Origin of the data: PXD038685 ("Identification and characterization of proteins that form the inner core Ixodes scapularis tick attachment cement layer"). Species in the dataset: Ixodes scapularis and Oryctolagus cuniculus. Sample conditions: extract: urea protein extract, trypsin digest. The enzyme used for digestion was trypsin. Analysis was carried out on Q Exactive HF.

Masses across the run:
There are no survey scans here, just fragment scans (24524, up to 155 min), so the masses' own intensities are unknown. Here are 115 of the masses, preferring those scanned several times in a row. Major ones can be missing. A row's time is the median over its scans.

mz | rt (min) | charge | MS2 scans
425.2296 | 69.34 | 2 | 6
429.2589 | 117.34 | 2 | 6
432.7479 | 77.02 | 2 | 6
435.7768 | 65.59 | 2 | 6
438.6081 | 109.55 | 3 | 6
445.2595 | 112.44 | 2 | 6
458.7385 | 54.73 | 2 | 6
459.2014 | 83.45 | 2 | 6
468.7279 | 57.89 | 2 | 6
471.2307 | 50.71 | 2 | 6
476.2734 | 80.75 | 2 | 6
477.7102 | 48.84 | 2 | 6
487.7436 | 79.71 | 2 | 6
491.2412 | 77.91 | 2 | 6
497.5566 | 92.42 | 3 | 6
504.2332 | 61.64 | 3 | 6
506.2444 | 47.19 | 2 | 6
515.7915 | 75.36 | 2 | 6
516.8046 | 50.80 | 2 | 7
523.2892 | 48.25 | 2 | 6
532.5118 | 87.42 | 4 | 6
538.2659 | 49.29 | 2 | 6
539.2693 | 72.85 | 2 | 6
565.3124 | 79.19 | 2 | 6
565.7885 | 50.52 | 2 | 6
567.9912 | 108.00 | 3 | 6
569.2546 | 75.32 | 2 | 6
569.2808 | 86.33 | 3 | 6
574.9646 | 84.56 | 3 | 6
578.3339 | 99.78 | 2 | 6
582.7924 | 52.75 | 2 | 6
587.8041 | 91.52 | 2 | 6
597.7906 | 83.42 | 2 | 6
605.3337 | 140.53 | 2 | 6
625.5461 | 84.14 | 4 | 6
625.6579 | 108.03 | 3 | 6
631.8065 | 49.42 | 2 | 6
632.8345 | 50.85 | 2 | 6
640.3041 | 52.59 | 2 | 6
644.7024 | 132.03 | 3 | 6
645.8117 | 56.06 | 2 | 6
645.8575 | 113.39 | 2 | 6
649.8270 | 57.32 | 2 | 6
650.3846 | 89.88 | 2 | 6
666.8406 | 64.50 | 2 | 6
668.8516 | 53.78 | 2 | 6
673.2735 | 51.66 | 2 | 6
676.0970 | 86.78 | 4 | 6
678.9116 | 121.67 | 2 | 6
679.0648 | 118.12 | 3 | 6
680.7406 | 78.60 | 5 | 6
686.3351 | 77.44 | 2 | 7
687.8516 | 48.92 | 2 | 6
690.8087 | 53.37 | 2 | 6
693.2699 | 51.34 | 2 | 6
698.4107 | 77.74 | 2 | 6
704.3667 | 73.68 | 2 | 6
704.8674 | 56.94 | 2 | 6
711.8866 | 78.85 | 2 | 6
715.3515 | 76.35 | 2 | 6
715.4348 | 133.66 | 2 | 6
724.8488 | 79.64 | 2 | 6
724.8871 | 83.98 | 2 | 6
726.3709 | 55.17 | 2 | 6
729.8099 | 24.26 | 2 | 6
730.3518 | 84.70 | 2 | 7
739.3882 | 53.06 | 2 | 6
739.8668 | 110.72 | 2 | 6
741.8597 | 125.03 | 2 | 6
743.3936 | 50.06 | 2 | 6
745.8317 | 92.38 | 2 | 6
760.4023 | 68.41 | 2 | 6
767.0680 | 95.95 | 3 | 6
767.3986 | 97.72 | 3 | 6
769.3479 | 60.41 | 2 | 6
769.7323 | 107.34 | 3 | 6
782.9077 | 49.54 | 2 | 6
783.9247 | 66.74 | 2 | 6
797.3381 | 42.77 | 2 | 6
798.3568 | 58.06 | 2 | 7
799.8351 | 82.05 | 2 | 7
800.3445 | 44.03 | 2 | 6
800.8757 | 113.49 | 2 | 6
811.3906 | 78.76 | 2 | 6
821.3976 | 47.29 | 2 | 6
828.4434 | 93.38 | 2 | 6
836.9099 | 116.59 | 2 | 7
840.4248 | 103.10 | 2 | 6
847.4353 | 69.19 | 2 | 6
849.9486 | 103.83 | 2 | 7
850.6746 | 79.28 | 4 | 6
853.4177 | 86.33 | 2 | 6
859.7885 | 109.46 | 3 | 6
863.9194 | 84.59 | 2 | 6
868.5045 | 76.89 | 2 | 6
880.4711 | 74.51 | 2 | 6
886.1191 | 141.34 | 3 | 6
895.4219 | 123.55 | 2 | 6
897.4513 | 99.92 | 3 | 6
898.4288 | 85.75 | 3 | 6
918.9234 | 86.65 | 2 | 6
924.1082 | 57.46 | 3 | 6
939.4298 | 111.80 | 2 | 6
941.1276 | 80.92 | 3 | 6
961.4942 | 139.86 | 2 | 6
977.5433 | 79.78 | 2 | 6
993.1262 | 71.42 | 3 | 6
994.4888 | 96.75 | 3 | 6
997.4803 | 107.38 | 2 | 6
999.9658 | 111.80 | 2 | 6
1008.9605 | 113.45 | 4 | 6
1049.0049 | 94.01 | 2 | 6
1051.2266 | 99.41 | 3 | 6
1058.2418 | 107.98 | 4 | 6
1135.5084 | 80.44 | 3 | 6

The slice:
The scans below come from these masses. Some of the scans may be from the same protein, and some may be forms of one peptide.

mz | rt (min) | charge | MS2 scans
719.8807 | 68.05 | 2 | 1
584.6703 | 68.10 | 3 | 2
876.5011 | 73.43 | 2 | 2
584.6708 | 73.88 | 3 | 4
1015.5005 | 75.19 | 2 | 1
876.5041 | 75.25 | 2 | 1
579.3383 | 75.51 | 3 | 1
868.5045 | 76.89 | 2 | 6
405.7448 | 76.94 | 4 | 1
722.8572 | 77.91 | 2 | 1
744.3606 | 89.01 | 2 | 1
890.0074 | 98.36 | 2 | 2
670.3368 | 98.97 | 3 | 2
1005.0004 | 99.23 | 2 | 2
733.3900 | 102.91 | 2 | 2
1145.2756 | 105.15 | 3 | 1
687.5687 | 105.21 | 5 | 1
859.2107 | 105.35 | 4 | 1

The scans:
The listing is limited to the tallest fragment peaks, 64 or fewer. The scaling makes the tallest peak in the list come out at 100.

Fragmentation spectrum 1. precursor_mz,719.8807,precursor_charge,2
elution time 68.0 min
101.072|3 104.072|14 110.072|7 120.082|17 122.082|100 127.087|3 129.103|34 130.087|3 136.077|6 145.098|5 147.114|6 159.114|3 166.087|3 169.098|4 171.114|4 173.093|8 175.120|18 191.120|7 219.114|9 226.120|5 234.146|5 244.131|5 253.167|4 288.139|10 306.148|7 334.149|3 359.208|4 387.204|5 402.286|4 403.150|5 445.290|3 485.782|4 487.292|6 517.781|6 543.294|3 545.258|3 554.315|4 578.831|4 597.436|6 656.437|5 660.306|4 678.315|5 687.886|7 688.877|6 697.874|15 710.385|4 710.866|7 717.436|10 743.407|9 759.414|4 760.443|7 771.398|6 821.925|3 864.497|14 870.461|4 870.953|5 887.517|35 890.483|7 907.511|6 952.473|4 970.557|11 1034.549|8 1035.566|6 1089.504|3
Top hit: FASVM(+15.99)PFRPGVSK, probability 0.90
From: Putative apolipophorin (A0A4D5RJ09)
Fragment annotation: 120.082 -> F immonium; 129.103 -> y1-H2O; 130.087 -> y1-NH3; 147.114 -> y1; 191.120 -> a2; 219.114 -> b2; 226.120 -> int GVS-H2O; 234.146 -> y2; 244.131 -> int GVS; 288.139 -> b3-H2O; 306.148 -> b3; 334.149 -> int SVM(+15.99); 387.204 -> b4-H2O; 485.782 -> y9-CH4SO++; 487.292 -> y5; 517.781 -> y9++; 687.886 -> parent-CH4SO++; 887.517 -> y8; 952.473 -> b8; 970.557 -> y9-CH4SO; 1034.549 -> y9

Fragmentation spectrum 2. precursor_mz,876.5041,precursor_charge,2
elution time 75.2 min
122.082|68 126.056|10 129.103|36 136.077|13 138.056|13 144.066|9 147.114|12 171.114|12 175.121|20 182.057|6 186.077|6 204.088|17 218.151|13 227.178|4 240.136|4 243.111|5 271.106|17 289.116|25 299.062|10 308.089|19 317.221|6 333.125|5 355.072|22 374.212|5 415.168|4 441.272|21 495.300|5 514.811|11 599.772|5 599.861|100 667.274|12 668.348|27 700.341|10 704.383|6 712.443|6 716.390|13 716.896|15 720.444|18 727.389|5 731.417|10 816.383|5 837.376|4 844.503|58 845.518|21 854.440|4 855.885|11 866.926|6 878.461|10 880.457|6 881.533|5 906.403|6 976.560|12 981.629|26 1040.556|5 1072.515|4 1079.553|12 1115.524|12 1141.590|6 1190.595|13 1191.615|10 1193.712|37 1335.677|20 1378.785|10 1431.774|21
Top hit: LLM(+15.99)GQPDLRPQVAVAK, probability 0.90
From: Putative apolipophorin (A0A4D5RJ09)
Fragment annotation: 129.103 -> y1-H2O; 147.114 -> y1; 218.151 -> y2; 227.178 -> b2; 317.221 -> y3; 374.212 -> b3; 495.300 -> b5-CH4SO; 712.443 -> y7; 844.503 -> parent-CH4SO++; 976.560 -> b9-CH4SO; 981.629 -> y9; 1040.556 -> b9; 1193.712 -> y11; 1378.785 -> y13

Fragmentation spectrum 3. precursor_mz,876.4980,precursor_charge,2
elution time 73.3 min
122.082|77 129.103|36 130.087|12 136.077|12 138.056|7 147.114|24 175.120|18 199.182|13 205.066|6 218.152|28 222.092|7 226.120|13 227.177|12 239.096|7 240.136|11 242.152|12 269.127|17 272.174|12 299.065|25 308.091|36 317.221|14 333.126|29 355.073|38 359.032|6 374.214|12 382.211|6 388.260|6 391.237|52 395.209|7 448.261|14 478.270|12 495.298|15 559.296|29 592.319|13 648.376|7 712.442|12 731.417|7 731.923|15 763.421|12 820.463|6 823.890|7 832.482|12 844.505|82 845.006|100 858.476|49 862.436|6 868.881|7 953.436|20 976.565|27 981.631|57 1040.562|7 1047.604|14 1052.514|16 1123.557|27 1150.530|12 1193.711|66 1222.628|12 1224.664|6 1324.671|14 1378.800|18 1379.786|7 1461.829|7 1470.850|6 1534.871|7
Same precursor as scan 2, but 2 min earlier. Recurring here: that scan's b9, y1, y2, y3, y7, y9, y11 and y13.
Top hit: LLM(+15.99)GQPDLRPQVAVAK, probability 0.99
From: Putative apolipophorin (A0A4D5RJ09)
Fragment annotation: 129.103 -> y1-H2O; 130.087 -> y1-NH3; 147.114 -> y1; 199.182 -> a2; 218.152 -> y2; 227.177 -> b2; 242.152 -> int AVA; 317.221 -> y3; 333.126 -> int M(+15.99)GQ; 374.214 -> b3; 388.260 -> y4; 495.298 -> b5-CH4SO; 559.296 -> b5; 712.442 -> y7; 731.417 -> y14-CH4SO++; 763.421 -> y14++; 820.463 -> b8-CH4SO; 844.505 -> parent-CH4SO++; 845.006 -> parent-CH4SO++ 13C; 976.565 -> b9-CH4SO; 981.631 -> y9; 1040.562 -> b9; 1193.711 -> y11; 1378.800 -> y13; 1461.829 -> y14-CH4SO; 1470.850 -> b14-CH4SO; 1534.871 -> b14

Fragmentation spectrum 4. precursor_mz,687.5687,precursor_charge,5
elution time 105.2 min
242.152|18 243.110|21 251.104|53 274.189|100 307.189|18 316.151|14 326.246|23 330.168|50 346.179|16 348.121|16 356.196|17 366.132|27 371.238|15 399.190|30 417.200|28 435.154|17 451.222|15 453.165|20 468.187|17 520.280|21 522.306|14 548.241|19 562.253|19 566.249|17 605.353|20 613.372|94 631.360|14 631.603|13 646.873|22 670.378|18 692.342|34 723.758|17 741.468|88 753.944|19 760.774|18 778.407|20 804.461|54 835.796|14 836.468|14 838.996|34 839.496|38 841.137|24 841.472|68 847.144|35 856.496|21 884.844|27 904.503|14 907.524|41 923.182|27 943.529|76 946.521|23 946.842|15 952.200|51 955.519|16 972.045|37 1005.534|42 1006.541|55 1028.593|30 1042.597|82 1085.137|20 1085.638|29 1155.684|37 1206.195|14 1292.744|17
Top hit: SELSYSDIQNQLLEHGITLHLVSDKPIEVR, probability 0.99
From: Putative apolipophorin (A0A4D5RJ09)
Fragment annotation: 242.152 -> int IQ; 243.110 -> int QN; 251.104 -> int SY; 274.189 -> y2; 307.189 -> y5++; 316.151 -> int SDI; 330.168 -> b3; 348.121 -> int YSD-H2O; 356.196 -> int IQN; 366.132 -> int YSD; 371.238 -> y6++; 399.190 -> b4-H2O; 417.200 -> b4; 451.222 -> int LSYS; 453.165 -> int SYSD; 562.253 -> b5-H2O; 605.353 -> y16+++; 613.372 -> y5; 646.873 -> y11++; 723.758 -> y19+++; 741.468 -> y6; 753.944 -> y13++; 804.461 -> y21+++; 838.996 -> y15++; 839.496 -> y15++ 13C; 847.144 -> y22+++; 856.496 -> y7; 884.844 -> y23+++; 907.524 -> y16++; 923.182 -> y24+++; 943.529 -> y8; 952.200 -> y25+++; 972.045 -> y17++; 1006.541 -> y26+++; 1028.593 -> y18++; 1042.597 -> y9; 1085.137 -> y19++; 1085.638 -> y19++ 13C; 1155.684 -> y10; 1206.195 -> y21++; 1292.744 -> y11

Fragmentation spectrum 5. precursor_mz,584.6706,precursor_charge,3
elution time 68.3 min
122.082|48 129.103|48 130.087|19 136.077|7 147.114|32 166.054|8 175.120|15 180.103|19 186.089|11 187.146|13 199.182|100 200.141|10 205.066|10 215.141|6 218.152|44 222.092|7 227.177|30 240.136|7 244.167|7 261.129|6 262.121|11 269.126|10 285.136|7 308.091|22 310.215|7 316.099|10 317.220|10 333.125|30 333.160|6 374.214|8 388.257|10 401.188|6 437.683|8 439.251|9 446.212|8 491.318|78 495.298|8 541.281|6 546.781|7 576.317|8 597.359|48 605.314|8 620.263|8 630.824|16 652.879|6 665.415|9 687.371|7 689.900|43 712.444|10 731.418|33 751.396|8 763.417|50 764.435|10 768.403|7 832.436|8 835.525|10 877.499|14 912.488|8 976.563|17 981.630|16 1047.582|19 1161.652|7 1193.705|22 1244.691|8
Same neutral mass as scan 2, at another charge, but 7 min earlier. Recurring here: scan 2's b2, b3, y1, y2, y3, y7, y9 and y11.
Top hit: LLM(+15.99)GQPDLRPQVAVAK, probability 0.99
From: Putative apolipophorin (A0A4D5RJ09)
Fragment annotation: 129.103 -> y1-H2O; 130.087 -> y1-NH3; 147.114 -> y1; 186.089 -> int GQ; 199.182 -> a2; 200.141 -> y2-H2O; 205.066 -> int M(+15.99)G; 218.152 -> y2; 227.177 -> b2; 244.167 -> y5++; 261.129 -> int LM(+15.99); 310.215 -> b3-CH4SO; 317.220 -> y3; 333.125 -> int M(+15.99)GQ; 374.214 -> b3; 388.257 -> y4; 446.212 -> int LM(+15.99)GQ; 491.318 -> y9++; 495.298 -> b5-CH4SO; 541.281 -> b5-H2O; 597.359 -> y11++; 652.879 -> y12-NH3++; 689.900 -> y13++; 712.444 -> y7; 731.418 -> y14-CH4SO++; 763.417 -> y14++; 976.563 -> b9-CH4SO; 981.630 -> y9; 1193.705 -> y11

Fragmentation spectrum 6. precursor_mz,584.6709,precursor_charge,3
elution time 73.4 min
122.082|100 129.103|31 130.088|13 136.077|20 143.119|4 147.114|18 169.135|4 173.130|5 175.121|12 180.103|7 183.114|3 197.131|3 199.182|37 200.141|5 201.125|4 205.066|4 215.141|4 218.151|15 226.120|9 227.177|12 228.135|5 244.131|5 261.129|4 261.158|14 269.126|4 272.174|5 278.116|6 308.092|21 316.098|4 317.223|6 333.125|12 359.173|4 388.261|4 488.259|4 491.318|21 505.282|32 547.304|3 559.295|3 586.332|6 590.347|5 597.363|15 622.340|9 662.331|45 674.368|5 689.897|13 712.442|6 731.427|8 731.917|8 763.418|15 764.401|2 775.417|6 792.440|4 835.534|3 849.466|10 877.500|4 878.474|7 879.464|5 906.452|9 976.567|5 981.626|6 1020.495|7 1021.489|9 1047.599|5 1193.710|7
The same precursor as scan 5, but 5 min later. The peaks in common include scan 5's y4, y7, y9, y9++, y11, y11++, y13++ and y14++.
Top hit: LLM(+15.99)GQPDLRPQVAVAK, probability 0.99
From: Putative apolipophorin (A0A4D5RJ09)
Fragment annotation: 129.103 -> y1-H2O; 130.088 -> y1-NH3; 147.114 -> y1; 199.182 -> a2; 200.141 -> y2-H2O; 201.125 -> y2-NH3; 218.151 -> y2; 227.177 -> b2; 317.223 -> y3; 333.125 -> int M(+15.99)GQ; 388.261 -> y4; 491.318 -> y9++; 559.295 -> b5; 597.363 -> y11++; 674.368 -> b12-NH3++; 689.897 -> y13++; 712.442 -> y7; 763.418 -> y14++; 976.567 -> b9-CH4SO; 981.626 -> y9; 1193.710 -> y11
Looks chimeric with: YNLRDPFNK/2 at m/z 583.81, with 261.158 -> y2; 278.116 -> b2; 505.282 -> y4; 547.304 -> b4; 662.331 -> b5; 906.452 -> b7; 1020.495 -> b8

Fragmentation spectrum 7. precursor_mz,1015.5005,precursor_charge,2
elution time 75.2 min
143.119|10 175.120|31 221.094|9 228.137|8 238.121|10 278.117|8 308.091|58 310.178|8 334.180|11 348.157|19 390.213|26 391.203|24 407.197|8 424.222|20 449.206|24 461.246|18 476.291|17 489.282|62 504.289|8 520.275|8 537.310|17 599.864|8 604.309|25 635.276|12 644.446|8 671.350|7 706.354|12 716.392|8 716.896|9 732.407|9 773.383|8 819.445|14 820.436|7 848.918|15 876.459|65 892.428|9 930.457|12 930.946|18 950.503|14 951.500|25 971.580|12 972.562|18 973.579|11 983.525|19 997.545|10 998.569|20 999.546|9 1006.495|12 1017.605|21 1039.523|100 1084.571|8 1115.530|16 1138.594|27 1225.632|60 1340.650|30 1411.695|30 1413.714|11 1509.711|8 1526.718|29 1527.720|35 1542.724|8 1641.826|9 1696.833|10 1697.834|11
Top hit: GIYGLDADSVYGSKDVSQR, probability 0.99
From: Putative apolipophorin (A0A4D5RJ09)
Fragment annotation: 143.119 -> a2; 175.120 -> y1; 221.094 -> int YG; 334.180 -> b3; 390.213 -> y3; 391.203 -> b4; 407.197 -> int SVYG; 449.206 -> int YGLD; 476.291 -> a5; 489.282 -> y4; 504.289 -> b5; 520.275 -> y9++; 604.309 -> y5; 706.354 -> y13++; 732.407 -> y6; 819.445 -> y7; 848.918 -> y16++; 876.459 -> y8; 892.428 -> b9; 930.457 -> y17++; 1006.495 -> parent-H2O++; 1039.523 -> y9; 1138.594 -> y10; 1225.632 -> y11; 1340.650 -> y12; 1411.695 -> y13; 1509.711 -> y14-NH3; 1526.718 -> y14; 1527.720 -> y14 13C; 1696.833 -> y16; 1697.834 -> y16 13C

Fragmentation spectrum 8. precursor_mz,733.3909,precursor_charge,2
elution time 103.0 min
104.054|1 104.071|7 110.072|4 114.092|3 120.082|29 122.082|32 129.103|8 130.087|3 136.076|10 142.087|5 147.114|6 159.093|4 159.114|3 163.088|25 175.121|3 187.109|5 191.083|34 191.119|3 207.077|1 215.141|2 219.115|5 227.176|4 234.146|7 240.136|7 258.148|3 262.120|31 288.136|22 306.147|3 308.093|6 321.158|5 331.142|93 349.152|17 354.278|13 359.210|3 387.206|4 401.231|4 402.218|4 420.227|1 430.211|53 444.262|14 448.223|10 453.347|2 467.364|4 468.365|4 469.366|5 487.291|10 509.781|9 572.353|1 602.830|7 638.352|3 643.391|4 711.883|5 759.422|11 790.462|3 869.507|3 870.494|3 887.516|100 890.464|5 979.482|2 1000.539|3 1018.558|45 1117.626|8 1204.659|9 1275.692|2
Against scan 1, the neutral mass is about 27.02 Da heavier. Shared peaks include scan 1's y1, y2, y5 and y8. Shifted by that mass: scan 1's b8 to 979.482.
Top hit: (+43.01)-FASVMPFRPGVSK, probability 0.85 / another sequence or form, probability 0.15
From: Putative apolipophorin (A0A4D5RJ09)
Fragment annotation: 104.054 -> M immonium; 120.082 -> F immonium; 129.103 -> y1-H2O; 130.087 -> y1-NH3; 147.114 -> y1; 159.114 -> int SV-CO; 163.088 -> a1; 187.109 -> int SV; 191.083 -> b1; 234.146 -> y2; 240.136 -> int ASV-H2O; 258.148 -> int ASV; 262.120 -> b2; 321.158 -> a3; 331.142 -> b3-H2O; 349.152 -> b3; 401.231 -> int PFR; 420.227 -> a4; 430.211 -> b4-H2O; 444.262 -> y8++; 448.223 -> b4; 487.291 -> y5; 509.781 -> y9++; 602.830 -> y11++; 638.352 -> y12++; 643.391 -> y6; 790.462 -> y7; 869.507 -> y8-H2O; 870.494 -> y8-NH3; 887.516 -> y8; 979.482 -> b8; 1000.539 -> y9-H2O; 1018.558 -> y9; 1117.626 -> y10; 1204.659 -> y11; 1275.692 -> y12

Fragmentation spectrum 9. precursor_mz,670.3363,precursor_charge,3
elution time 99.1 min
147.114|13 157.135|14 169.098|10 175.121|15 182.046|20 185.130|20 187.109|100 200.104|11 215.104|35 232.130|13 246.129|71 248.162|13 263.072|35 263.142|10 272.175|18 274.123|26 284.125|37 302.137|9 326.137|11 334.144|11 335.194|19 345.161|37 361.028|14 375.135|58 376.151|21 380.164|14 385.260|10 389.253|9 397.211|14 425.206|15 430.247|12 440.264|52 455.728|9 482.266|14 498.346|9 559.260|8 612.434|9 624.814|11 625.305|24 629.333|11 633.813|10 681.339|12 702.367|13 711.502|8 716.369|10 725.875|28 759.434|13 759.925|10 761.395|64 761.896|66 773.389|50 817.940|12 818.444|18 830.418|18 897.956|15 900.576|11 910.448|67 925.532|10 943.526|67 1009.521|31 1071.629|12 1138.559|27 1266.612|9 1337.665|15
Top hit: DVC(+57.02)IALAQEVHGSFFSTK, probability 0.99
From: Putative apolipophorin (A0A4D5RJ09)
Fragment annotation: 147.114 -> y1; 157.135 -> int IA-CO; 185.130 -> int IA; 187.109 -> a2; 200.104 -> int AQ; 215.104 -> b2; 246.129 -> int C(+57.02)I-CO; 248.162 -> y2; 274.123 -> int C(+57.02)I; 335.194 -> y3; 345.161 -> int C(+57.02)IA; 375.135 -> b3; 455.728 -> y8++; 482.266 -> y4; 559.260 -> b5; 624.814 -> y11-H2O++; 625.305 -> y11-NH3++; 629.333 -> y5; 633.813 -> y11++; 716.369 -> y6; 725.875 -> y13++; 761.395 -> y14++; 761.896 -> y14++ 13C; 773.389 -> y7; 817.940 -> y15++; 818.444 -> y15++ 13C; 897.956 -> y16++; 910.448 -> y8; 1009.521 -> y9; 1138.559 -> y10; 1266.612 -> y11; 1337.665 -> y12

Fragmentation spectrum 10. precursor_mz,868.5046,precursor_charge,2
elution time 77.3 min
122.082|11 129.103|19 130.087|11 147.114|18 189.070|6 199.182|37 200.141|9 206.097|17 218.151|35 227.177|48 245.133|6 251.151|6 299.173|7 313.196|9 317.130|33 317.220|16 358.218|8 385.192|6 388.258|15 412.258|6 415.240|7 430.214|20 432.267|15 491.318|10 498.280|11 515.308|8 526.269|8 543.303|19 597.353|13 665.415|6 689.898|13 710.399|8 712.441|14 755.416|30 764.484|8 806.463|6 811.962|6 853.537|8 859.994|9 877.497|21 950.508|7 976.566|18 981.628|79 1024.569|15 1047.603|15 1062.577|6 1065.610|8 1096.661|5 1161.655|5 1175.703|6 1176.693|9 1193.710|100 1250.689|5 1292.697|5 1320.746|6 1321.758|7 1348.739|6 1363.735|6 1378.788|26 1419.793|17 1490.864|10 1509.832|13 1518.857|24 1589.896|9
Against scan 3, this peptide measures about 15.99 Da lighter. The peaks in common include that scan's y1, y2, y3, y4, y7, y9, y11 and y13. Shifted by that mass, divided by the ion's charge: that scan's b3 to 358.218, b5 to 543.303, b9 to 1024.569, b14 to 1518.857, y14++ to 755.416.
Top hit: LLMGQPDLRPQVAVAK, probability 0.99
From: Putative apolipophorin (A0A4D5RJ09)
Fragment annotation: 129.103 -> y1-H2O; 130.087 -> y1-NH3; 147.114 -> y1; 189.070 -> int MG; 199.182 -> a2; 200.141 -> y2-H2O; 218.151 -> y2; 227.177 -> b2; 245.133 -> int LM; 299.173 -> int QVA; 317.130 -> int MGQ; 317.220 -> y3; 358.218 -> b3; 388.258 -> y4; 415.240 -> b4; 430.214 -> int LMGQ; 491.318 -> y9++; 515.308 -> a5; 526.269 -> b5-NH3; 543.303 -> b5; 597.353 -> y11++; 689.898 -> y13++; 710.399 -> b13++; 712.441 -> y7; 755.416 -> y14++; 811.962 -> y15++; 859.994 -> parent-NH3++; 981.628 -> y9; 1024.569 -> b9; 1096.661 -> y10; 1175.703 -> y11-H2O; 1176.693 -> y11-NH3; 1193.710 -> y11; 1320.746 -> a12; 1321.758 -> y12; 1348.739 -> b12; 1378.788 -> y13; 1419.793 -> b13; 1490.864 -> a14; 1509.832 -> y14; 1518.857 -> b14; 1589.896 -> b15

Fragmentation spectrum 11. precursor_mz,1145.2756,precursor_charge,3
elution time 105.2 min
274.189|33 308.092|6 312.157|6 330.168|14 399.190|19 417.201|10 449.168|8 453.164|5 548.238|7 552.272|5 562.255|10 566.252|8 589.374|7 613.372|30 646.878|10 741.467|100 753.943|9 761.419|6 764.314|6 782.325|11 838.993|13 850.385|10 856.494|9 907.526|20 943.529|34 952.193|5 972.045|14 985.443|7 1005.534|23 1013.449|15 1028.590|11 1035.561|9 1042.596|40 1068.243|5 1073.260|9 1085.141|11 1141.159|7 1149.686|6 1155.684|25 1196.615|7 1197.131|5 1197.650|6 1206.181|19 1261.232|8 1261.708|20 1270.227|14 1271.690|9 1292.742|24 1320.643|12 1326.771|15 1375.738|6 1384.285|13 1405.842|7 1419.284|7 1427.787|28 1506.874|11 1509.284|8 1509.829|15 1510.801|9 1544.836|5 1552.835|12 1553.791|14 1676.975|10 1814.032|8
Same neutral mass as scan 4, at another charge and at about the same time. Shared peaks include scan 4's y11++, y13++, y15++, y16++, y17++, y18++, y19++ and y21++.
Top hit: SELSYSDIQNQLLEHGITLHLVSDKPIEVR, probability 0.99
From: Putative apolipophorin (A0A4D5RJ09)
Fragment annotation: 274.189 -> y2; 312.157 -> b3-H2O; 330.168 -> b3; 399.190 -> b4-H2O; 417.201 -> b4; 453.164 -> int SYSD; 562.255 -> b5-H2O; 613.372 -> y5; 646.878 -> y11++; 741.467 -> y6; 753.943 -> y13++; 764.314 -> b7-H2O; 782.325 -> b7; 838.993 -> y15++; 856.494 -> y7; 907.526 -> y16++; 943.529 -> y8; 972.045 -> y17++; 1028.590 -> y18++; 1035.561 -> y27+++; 1042.596 -> y9; 1073.260 -> y28+++; 1085.141 -> y19++; 1155.684 -> y10; 1196.615 -> b21++; 1206.181 -> y21++; 1261.708 -> y22-NH3++; 1292.742 -> y11; 1419.284 -> y25-NH3++; 1427.787 -> y25++; 1506.874 -> y13; 1552.835 -> y27++; 1676.975 -> y15; 1814.032 -> y16

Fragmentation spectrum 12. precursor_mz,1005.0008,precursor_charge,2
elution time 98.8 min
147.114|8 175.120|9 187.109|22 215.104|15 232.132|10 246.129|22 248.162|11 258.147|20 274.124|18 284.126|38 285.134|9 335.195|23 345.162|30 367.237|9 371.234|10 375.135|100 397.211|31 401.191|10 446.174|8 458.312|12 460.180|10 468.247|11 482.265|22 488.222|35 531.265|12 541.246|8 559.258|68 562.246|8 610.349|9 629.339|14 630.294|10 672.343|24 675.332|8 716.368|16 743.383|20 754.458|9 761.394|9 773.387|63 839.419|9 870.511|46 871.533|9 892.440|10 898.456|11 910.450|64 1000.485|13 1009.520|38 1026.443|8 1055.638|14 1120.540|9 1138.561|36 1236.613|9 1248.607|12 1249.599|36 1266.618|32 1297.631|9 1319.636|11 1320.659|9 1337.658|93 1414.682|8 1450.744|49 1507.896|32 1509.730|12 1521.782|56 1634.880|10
Same neutral mass as scan 9, at another charge and at about the same time. Recurring here: scan 9's y6, y7, y8, y9, y10, y11, y12 and y14++.
Top hit: DVC(+57.02)IALAQEVHGSFFSTK, probability 0.99
From: Putative apolipophorin (A0A4D5RJ09)
Fragment annotation: 147.114 -> y1; 187.109 -> a2; 215.104 -> b2; 246.129 -> int C(+57.02)I-CO; 248.162 -> y2; 274.124 -> int C(+57.02)I; 335.195 -> y3; 345.162 -> int C(+57.02)IA; 375.135 -> b3; 482.265 -> y4; 488.222 -> b4; 531.265 -> a5; 541.246 -> b5-H2O; 559.258 -> b5; 629.339 -> y5; 672.343 -> b6; 716.368 -> y6; 743.383 -> b7; 761.394 -> y14++; 773.387 -> y7; 892.440 -> y8-H2O; 910.450 -> y8; 1000.485 -> b9; 1009.520 -> y9; 1138.561 -> y10; 1236.613 -> b11; 1248.607 -> y11-H2O; 1249.599 -> y11-NH3; 1266.618 -> y11; 1319.636 -> y12-H2O; 1337.658 -> y12; 1450.744 -> y13; 1509.730 -> b14-H2O; 1521.782 -> y14; 1634.880 -> y15

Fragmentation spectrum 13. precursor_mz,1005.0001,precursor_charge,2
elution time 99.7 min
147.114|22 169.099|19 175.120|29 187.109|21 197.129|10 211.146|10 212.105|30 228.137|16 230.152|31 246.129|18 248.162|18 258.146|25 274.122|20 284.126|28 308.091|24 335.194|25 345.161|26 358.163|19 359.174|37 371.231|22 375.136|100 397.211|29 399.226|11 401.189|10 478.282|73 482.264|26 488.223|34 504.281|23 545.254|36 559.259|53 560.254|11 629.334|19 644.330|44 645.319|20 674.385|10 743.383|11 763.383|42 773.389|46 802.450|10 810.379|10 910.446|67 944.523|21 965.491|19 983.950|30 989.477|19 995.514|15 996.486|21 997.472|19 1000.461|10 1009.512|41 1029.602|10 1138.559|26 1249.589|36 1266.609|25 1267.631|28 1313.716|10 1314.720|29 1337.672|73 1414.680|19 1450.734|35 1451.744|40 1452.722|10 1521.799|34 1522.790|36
The same precursor as scan 12. Recurring here: scan 12's y7, y8, y9, y10, y11, y12, y13 and y14.
Top hit: DVC(+57.02)IALAQEVHGSFFSTK, probability 0.99
From: Putative apolipophorin (A0A4D5RJ09)
Fragment annotation: 147.114 -> y1; 187.109 -> a2; 230.152 -> y2-H2O; 246.129 -> int C(+57.02)I-CO; 248.162 -> y2; 274.122 -> int C(+57.02)I; 335.194 -> y3; 345.161 -> int C(+57.02)IA; 375.136 -> b3; 482.264 -> y4; 488.223 -> b4; 559.259 -> b5; 629.334 -> y5; 743.383 -> b7; 773.389 -> y7; 910.446 -> y8; 996.486 -> parent-NH3++; 1009.512 -> y9; 1138.559 -> y10; 1249.589 -> y11-NH3; 1266.609 -> y11; 1337.672 -> y12; 1450.734 -> y13; 1451.744 -> y13 13C; 1521.799 -> y14; 1522.790 -> y14 13C

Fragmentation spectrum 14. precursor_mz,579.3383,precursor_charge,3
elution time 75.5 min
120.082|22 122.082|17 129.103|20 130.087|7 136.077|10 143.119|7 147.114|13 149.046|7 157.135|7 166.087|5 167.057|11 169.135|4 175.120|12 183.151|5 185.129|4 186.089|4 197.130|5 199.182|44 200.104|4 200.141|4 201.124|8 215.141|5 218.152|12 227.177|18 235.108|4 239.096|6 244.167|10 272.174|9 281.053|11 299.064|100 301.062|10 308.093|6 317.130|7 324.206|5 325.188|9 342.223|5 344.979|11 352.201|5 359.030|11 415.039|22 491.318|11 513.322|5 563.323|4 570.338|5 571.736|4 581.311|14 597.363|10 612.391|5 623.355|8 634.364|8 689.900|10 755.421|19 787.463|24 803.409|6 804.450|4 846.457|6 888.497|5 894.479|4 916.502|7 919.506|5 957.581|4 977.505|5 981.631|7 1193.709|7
Same neutral mass as scan 10, at another charge, but 2 min earlier. Shared peaks include that scan's y1, y2, y9, y9++, y11, y11++, y13++ and y14++.
Top hit: LLMGQPDLRPQVAVAK, probability 0.90
From: Putative apolipophorin (A0A4D5RJ09)
Fragment annotation: 129.103 -> y1-H2O; 130.087 -> y1-NH3; 147.114 -> y1; 199.182 -> a2; 200.141 -> y2-H2O; 201.124 -> y2-NH3; 218.152 -> y2; 227.177 -> b2; 244.167 -> y5++; 317.130 -> int MGQ; 325.188 -> int PQV; 491.318 -> y9++; 597.363 -> y11++; 689.900 -> y13++; 755.421 -> y14++; 981.631 -> y9; 1193.709 -> y11

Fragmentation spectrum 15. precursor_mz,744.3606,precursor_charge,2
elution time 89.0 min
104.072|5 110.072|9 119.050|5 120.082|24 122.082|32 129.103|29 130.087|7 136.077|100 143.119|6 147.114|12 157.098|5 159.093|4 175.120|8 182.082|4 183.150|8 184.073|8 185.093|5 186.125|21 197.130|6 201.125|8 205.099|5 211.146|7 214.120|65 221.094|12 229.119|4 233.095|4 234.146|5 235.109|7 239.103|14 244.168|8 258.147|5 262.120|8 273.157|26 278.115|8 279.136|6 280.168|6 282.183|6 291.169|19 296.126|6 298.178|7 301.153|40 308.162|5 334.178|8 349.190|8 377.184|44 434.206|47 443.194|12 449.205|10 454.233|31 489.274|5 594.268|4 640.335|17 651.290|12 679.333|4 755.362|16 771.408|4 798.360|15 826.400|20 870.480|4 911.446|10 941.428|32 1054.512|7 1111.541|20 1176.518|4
Top hit: (+43.01)-GIYGLDADSVYGSK, probability 0.90
From: Putative apolipophorin (A0A4D5RJ09)
Fragment annotation: 129.103 -> y1-H2O; 130.087 -> y1-NH3; 136.077 -> Y immonium; 147.114 -> y1; 186.125 -> a2; 201.125 -> int LD-CO; 214.120 -> b2; 221.094 -> int YG; 229.119 -> int LD; 234.146 -> y2; 273.157 -> y3-H2O; 291.169 -> y3; 334.178 -> int IYG; 349.190 -> a3; 377.184 -> b3; 434.206 -> b4; 449.205 -> int YGLD; 454.233 -> y4; 640.335 -> y6; 755.362 -> y7; 826.400 -> y8; 941.428 -> y9; 1054.512 -> y10; 1111.541 -> y11

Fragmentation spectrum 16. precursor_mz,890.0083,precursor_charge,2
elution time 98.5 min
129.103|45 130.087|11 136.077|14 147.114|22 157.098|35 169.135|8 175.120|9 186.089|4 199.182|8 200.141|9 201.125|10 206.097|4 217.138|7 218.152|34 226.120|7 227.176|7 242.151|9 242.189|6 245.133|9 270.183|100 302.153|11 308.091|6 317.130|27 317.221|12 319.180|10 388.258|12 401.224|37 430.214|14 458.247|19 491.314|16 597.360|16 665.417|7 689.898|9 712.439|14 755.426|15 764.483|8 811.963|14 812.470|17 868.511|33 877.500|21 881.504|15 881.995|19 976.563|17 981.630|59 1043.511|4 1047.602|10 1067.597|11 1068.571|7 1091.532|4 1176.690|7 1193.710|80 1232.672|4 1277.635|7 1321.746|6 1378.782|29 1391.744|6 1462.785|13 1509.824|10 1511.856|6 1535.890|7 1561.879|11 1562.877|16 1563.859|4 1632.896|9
Relative to scan 10, the neutral mass is about 43.01 Da heavier. Recurring here: scan 10's y9++, y11, y11++, y13, y13++, y14, y14++ and y15++. Shifted by that mass: that scan's b2 to 270.183, b3 to 401.224, b4 to 458.247, b12 to 1391.744, b13 to 1462.785.
Top hit: (+43.01)-LLMGQPDLRPQVAVAK, probability 0.90
From: Putative apolipophorin (A0A4D5RJ09)
Fragment annotation: 129.103 -> a1; 130.087 -> y1-NH3; 147.114 -> y1; 157.098 -> b1; 186.089 -> int GQ; 200.141 -> y2-H2O; 201.125 -> y2-NH3; 217.138 -> int LM-CO; 218.152 -> y2; 226.120 -> int QP; 242.151 -> int AVA; 242.189 -> a2; 245.133 -> int LM; 270.183 -> b2; 302.153 -> int LMG; 317.130 -> int MGQ; 317.221 -> y3; 388.258 -> y4; 401.224 -> b3; 430.214 -> int LMGQ; 458.247 -> b4; 491.314 -> y9++; 597.360 -> y11++; 689.898 -> y13++; 712.439 -> y7; 755.426 -> y14++; 811.963 -> y15++; 812.470 -> y15++ 13C; 881.504 -> parent-NH3++; 981.630 -> y9; 1176.690 -> y11-NH3; 1193.710 -> y11; 1378.782 -> y13; 1391.744 -> b12; 1462.785 -> b13; 1509.824 -> y14; 1561.879 -> b14; 1562.877 -> b14 13C; 1632.896 -> b15

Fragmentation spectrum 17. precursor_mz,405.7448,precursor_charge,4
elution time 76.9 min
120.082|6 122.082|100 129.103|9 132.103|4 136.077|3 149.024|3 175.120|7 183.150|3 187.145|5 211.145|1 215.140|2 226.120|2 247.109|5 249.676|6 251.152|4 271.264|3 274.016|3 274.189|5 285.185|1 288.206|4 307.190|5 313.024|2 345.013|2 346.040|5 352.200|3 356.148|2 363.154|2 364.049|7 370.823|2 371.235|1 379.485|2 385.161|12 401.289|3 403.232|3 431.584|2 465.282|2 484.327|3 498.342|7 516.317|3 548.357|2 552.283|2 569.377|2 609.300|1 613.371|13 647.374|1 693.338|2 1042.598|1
Relative to scan 11, the neutral mass is about 1813.85 Da lighter. Shared peaks include scan 11's y2, y5 and y9.
Top hit: ITLHLVSDKPIEVR, probability 0.99
From: Putative apolipophorin (A0A4D5RJ09)
Fragment annotation: 175.120 -> y1; 187.145 -> a2; 215.140 -> b2; 274.189 -> y2; 307.190 -> y5++; 371.235 -> y6++; 403.232 -> y3; 431.584 -> y11+++; 465.282 -> b4; 516.317 -> y4; 613.371 -> y5; 1042.598 -> y9

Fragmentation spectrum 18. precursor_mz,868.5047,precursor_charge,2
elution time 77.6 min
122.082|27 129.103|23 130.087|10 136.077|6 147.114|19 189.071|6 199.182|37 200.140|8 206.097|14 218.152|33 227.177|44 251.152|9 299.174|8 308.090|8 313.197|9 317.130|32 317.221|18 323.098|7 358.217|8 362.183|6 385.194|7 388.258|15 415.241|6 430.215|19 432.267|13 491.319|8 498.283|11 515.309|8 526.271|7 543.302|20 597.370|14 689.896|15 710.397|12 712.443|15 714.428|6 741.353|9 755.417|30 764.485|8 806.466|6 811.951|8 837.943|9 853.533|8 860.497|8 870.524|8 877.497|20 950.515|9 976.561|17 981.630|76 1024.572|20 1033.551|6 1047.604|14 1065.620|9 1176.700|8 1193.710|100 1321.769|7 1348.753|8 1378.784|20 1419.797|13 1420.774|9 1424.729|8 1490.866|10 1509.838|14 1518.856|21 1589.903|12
Same precursor as scan 10 and at about the same time. Recurring here: scan 10's y9++, y11, y12, y13, y13++, y14, y14++ and y15++.
Top hit: LLMGQPDLRPQVAVAK, probability 0.99
From: Putative apolipophorin (A0A4D5RJ09)
Fragment annotation: 129.103 -> y1-H2O; 130.087 -> y1-NH3; 147.114 -> y1; 189.071 -> int MG; 199.182 -> a2; 200.140 -> y2-H2O; 218.152 -> y2; 227.177 -> b2; 299.174 -> int QVA; 317.130 -> int MGQ; 317.221 -> y3; 358.217 -> b3; 388.258 -> y4; 415.241 -> b4; 430.215 -> int LMGQ; 491.319 -> y9++; 515.309 -> a5; 526.271 -> b5-NH3; 543.302 -> b5; 689.896 -> y13++; 710.397 -> b13++; 712.443 -> y7; 755.417 -> y14++; 811.951 -> y15++; 981.630 -> y9; 1024.572 -> b9; 1176.700 -> y11-NH3; 1193.710 -> y11; 1321.769 -> y12; 1348.753 -> b12; 1378.784 -> y13; 1419.797 -> b13; 1490.866 -> a14; 1509.838 -> y14; 1518.856 -> b14; 1589.903 -> b15

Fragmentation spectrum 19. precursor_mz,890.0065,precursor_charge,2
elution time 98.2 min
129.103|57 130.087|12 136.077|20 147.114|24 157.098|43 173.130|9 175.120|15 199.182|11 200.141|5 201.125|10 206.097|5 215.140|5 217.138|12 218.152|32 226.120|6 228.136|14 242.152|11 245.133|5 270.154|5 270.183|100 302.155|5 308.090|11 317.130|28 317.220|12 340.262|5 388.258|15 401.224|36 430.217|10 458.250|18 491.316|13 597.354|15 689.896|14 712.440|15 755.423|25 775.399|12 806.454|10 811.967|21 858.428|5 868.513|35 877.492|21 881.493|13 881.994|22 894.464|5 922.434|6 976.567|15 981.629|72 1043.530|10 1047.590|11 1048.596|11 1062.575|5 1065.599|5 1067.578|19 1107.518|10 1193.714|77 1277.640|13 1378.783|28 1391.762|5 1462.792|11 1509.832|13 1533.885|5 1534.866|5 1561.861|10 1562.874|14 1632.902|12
Same precursor as scan 16 and at about the same time. Recurring here: scan 16's y9++, y11, y11++, y13, y13++, y14, y14++ and y15++.
Top hit: (+43.01)-LLMGQPDLRPQVAVAK, probability 0.90
From: Putative apolipophorin (A0A4D5RJ09)
Fragment annotation: 129.103 -> a1; 130.087 -> y1-NH3; 147.114 -> y1; 157.098 -> b1; 200.141 -> y2-H2O; 201.125 -> y2-NH3; 217.138 -> int LM-CO; 218.152 -> y2; 226.120 -> int QP; 228.136 -> int QV; 242.152 -> int AVA; 245.133 -> int LM; 270.183 -> b2; 302.155 -> int LMG; 317.130 -> int MGQ; 317.220 -> y3; 388.258 -> y4; 401.224 -> b3; 430.217 -> int LMGQ; 458.250 -> b4; 491.316 -> y9++; 597.354 -> y11++; 689.896 -> y13++; 712.440 -> y7; 755.423 -> y14++; 811.967 -> y15++; 881.493 -> parent-NH3++; 881.994 -> parent-NH3++ 13C; 981.629 -> y9; 1067.578 -> b9; 1193.714 -> y11; 1378.783 -> y13; 1391.762 -> b12; 1462.792 -> b13; 1509.832 -> y14; 1561.861 -> b14; 1562.874 -> b14 13C; 1632.902 -> b15

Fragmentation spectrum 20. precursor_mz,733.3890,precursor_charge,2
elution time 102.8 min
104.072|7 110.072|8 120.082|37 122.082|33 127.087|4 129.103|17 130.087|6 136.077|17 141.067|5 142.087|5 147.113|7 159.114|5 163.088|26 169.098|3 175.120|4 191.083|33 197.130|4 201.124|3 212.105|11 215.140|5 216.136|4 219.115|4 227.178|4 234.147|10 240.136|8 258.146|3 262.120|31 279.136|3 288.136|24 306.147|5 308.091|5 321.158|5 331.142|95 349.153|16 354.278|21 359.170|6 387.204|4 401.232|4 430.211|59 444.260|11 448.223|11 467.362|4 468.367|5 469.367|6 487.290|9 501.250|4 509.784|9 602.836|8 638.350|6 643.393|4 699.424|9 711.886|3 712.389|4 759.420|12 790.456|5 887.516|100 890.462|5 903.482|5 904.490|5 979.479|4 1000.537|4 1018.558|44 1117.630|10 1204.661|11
Same precursor as scan 8 and at about the same time. Shared peaks include that scan's y8, y8++, y9, y9++, y10, y11, y11++ and y12++.
Top hit: (+43.01)-FASVMPFRPGVSK, probability 0.90
From: Putative apolipophorin (A0A4D5RJ09)
Fragment annotation: 120.082 -> F immonium; 129.103 -> y1-H2O; 130.087 -> y1-NH3; 147.113 -> y1; 163.088 -> a1; 191.083 -> b1; 216.136 -> y2-H2O; 234.147 -> y2; 240.136 -> int ASV-H2O; 258.146 -> int ASV; 262.120 -> b2; 321.158 -> a3; 331.142 -> b3-H2O; 349.153 -> b3; 401.232 -> int PFR; 430.211 -> b4-H2O; 444.260 -> y8++; 448.223 -> b4; 487.290 -> y5; 509.784 -> y9++; 602.836 -> y11++; 638.350 -> y12++; 643.393 -> y6; 790.456 -> y7; 887.516 -> y8; 979.479 -> b8; 1000.537 -> y9-H2O; 1018.558 -> y9; 1117.630 -> y10; 1204.661 -> y11

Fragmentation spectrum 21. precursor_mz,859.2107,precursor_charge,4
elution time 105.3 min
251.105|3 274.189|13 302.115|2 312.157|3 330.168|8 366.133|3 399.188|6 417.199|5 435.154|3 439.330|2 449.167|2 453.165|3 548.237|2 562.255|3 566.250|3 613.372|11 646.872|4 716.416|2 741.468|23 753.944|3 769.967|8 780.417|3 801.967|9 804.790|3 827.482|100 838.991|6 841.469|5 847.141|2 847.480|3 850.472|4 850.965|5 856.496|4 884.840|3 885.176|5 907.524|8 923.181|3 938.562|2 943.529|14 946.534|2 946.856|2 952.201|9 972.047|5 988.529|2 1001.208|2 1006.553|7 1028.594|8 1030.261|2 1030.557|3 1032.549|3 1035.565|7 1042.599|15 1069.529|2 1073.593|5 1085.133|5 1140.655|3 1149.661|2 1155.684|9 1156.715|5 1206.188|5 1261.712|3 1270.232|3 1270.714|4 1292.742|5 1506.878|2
The same neutral mass as scan 4, in a different charge state and at about the same time. The peaks in common include scan 4's y18++, y19++, y21++, y22+++, y23+++, y24+++, y25+++ and y26+++.
Top hit: SELSYSDIQNQLLEHGITLHLVSDKPIEVR, probability 0.99
From: Putative apolipophorin (A0A4D5RJ09)
Fragment annotation: 251.105 -> int SY; 274.189 -> y2; 312.157 -> b3-H2O; 330.168 -> b3; 366.133 -> int YSD; 399.188 -> b4-H2O; 417.199 -> b4; 453.165 -> int SYSD; 562.255 -> b5-H2O; 613.372 -> y5; 646.872 -> y11++; 741.468 -> y6; 753.944 -> y13++; 801.967 -> y14-NH3++; 838.991 -> y15++; 847.141 -> y22+++; 847.480 -> y22+++ 13C; 856.496 -> y7; 884.840 -> y23+++; 885.176 -> y23+++ 13C; 907.524 -> y16++; 923.181 -> y24+++; 943.529 -> y8; 952.201 -> y25+++; 972.047 -> y17++; 1006.553 -> y26+++; 1028.594 -> y18++; 1035.565 -> y27+++; 1042.599 -> y9; 1085.133 -> y19++; 1140.655 -> y20-NH3++; 1155.684 -> y10; 1206.188 -> y21++; 1261.712 -> y22-NH3++; 1292.742 -> y11; 1506.878 -> y13

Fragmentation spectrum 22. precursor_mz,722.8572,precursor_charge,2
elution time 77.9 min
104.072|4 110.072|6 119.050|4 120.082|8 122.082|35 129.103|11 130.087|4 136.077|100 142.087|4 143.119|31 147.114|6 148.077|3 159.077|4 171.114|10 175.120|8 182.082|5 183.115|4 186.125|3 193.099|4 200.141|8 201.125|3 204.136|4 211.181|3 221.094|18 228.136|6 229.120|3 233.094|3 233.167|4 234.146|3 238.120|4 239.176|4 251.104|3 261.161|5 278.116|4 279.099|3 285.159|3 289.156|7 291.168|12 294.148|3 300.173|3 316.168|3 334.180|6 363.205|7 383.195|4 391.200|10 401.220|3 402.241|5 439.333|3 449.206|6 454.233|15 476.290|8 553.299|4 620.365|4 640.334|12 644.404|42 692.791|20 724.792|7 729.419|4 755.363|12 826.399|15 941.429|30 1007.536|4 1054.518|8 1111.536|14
Against scan 15, the neutral mass is about 43.01 Da lighter. Shared peaks include that scan's y3, y4, y6, y7, y8, y9, y10 and y11. Shifted by that mass: scan 15's b2 to 171.114, b3 to 334.180, b4 to 391.200.
Top hit: GIYGLDADSVYGSK, probability 0.99
From: Putative apolipophorin (A0A4D5RJ09)
Fragment annotation: 129.103 -> y1-H2O; 130.087 -> y1-NH3; 136.077 -> Y immonium; 143.119 -> a2; 147.114 -> y1; 171.114 -> b2; 193.099 -> int YG-CO; 201.125 -> int LD-CO; 221.094 -> int YG; 229.120 -> int LD; 234.146 -> y2; 291.168 -> y3; 316.168 -> b3-H2O; 334.180 -> b3; 363.205 -> a4; 391.200 -> b4; 449.206 -> int YGLD; 454.233 -> y4; 553.299 -> y5; 640.334 -> y6; 755.363 -> y7; 826.399 -> y8; 941.429 -> y9; 1054.518 -> y10; 1111.536 -> y11

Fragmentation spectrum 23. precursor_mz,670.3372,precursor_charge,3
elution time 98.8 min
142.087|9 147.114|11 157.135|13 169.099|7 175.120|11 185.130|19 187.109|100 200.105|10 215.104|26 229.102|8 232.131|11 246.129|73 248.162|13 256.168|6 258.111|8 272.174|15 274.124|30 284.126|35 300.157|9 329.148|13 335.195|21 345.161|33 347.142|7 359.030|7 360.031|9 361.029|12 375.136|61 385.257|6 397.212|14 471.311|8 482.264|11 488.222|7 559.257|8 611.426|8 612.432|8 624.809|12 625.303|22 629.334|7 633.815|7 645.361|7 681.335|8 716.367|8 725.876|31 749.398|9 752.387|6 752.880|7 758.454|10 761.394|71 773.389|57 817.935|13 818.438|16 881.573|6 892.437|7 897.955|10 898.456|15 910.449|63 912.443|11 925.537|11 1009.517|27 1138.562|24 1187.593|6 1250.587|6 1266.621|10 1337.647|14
Same precursor as scan 9 and at about the same time. Shared peaks include scan 9's y10, y11, y11++, y12, y13++, y14++, y15++ and y16++.
Top hit: DVC(+57.02)IALAQEVHGSFFSTK, probability 0.99
From: Putative apolipophorin (A0A4D5RJ09)
Fragment annotation: 147.114 -> y1; 157.135 -> int IA-CO; 185.130 -> int IA; 187.109 -> a2; 200.105 -> int AQ; 215.104 -> b2; 246.129 -> int C(+57.02)I-CO; 248.162 -> y2; 256.168 -> int ALA; 258.111 -> int QE; 274.124 -> int C(+57.02)I; 329.148 -> int AQE; 335.195 -> y3; 345.161 -> int C(+57.02)IA; 347.142 -> a3; 375.136 -> b3; 482.264 -> y4; 488.222 -> b4; 559.257 -> b5; 624.809 -> y11-H2O++; 625.303 -> y11-NH3++; 629.334 -> y5; 633.815 -> y11++; 716.367 -> y6; 725.876 -> y13++; 752.387 -> y14-H2O++; 752.880 -> y14-NH3++; 761.394 -> y14++; 773.389 -> y7; 817.935 -> y15++; 818.438 -> y15++ 13C; 892.437 -> y8-H2O; 897.955 -> y16++; 898.456 -> y16++ 13C; 910.449 -> y8; 1009.517 -> y9; 1138.562 -> y10; 1266.621 -> y11; 1337.647 -> y12

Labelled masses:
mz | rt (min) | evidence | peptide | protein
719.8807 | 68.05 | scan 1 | FASVM(+15.99)PFRPGVSK | Putative apolipophorin (A0A4D5RJ09)
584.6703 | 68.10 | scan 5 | LLM(+15.99)GQPDLRPQVAVAK | Putative apolipophorin (A0A4D5RJ09)
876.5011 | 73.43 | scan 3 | LLM(+15.99)GQPDLRPQVAVAK | Putative apolipophorin (A0A4D5RJ09)
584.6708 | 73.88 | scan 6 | LLM(+15.99)GQPDLRPQVAVAK | Putative apolipophorin (A0A4D5RJ09)
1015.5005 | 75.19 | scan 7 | GIYGLDADSVYGSKDVSQR | Putative apolipophorin (A0A4D5RJ09)
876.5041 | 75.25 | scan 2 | LLM(+15.99)GQPDLRPQVAVAK | Putative apolipophorin (A0A4D5RJ09)
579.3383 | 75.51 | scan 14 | LLMGQPDLRPQVAVAK | Putative apolipophorin (A0A4D5RJ09)
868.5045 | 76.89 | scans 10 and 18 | LLMGQPDLRPQVAVAK | Putative apolipophorin (A0A4D5RJ09)
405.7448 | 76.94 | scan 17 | ITLHLVSDKPIEVR | Putative apolipophorin (A0A4D5RJ09)
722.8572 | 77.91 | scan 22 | GIYGLDADSVYGSK | Putative apolipophorin (A0A4D5RJ09)
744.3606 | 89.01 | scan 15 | (+43.01)-GIYGLDADSVYGSK | Putative apolipophorin (A0A4D5RJ09)
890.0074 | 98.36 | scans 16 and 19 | (+43.01)-LLMGQPDLRPQVAVAK | Putative apolipophorin (A0A4D5RJ09)
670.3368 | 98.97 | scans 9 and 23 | DVC(+57.02)IALAQEVHGSFFSTK | Putative apolipophorin (A0A4D5RJ09)
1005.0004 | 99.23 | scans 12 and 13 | DVC(+57.02)IALAQEVHGSFFSTK | Putative apolipophorin (A0A4D5RJ09)
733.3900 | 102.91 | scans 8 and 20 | (+43.01)-FASVMPFRPGVSK | Putative apolipophorin (A0A4D5RJ09)
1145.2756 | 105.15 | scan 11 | SELSYSDIQNQLLEHGITLHLVSDKPIEVR | Putative apolipophorin (A0A4D5RJ09)
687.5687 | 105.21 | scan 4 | SELSYSDIQNQLLEHGITLHLVSDKPIEVR | Putative apolipophorin (A0A4D5RJ09)
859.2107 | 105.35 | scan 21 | SELSYSDIQNQLLEHGITLHLVSDKPIEVR | Putative apolipophorin (A0A4D5RJ09)

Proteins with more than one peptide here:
- Scans 1, 2, 3, 4, 5, 6, 7, 8, 9, 10, 11, 12, 13, 14, 15, 16, 17, 18, 19, 20, 21, 22 and 23: 7 peptides of Putative apolipophorin (A0A4D5RJ09). These scans cover residues 493-505, 520-549 and 557-609 of its 676 residues.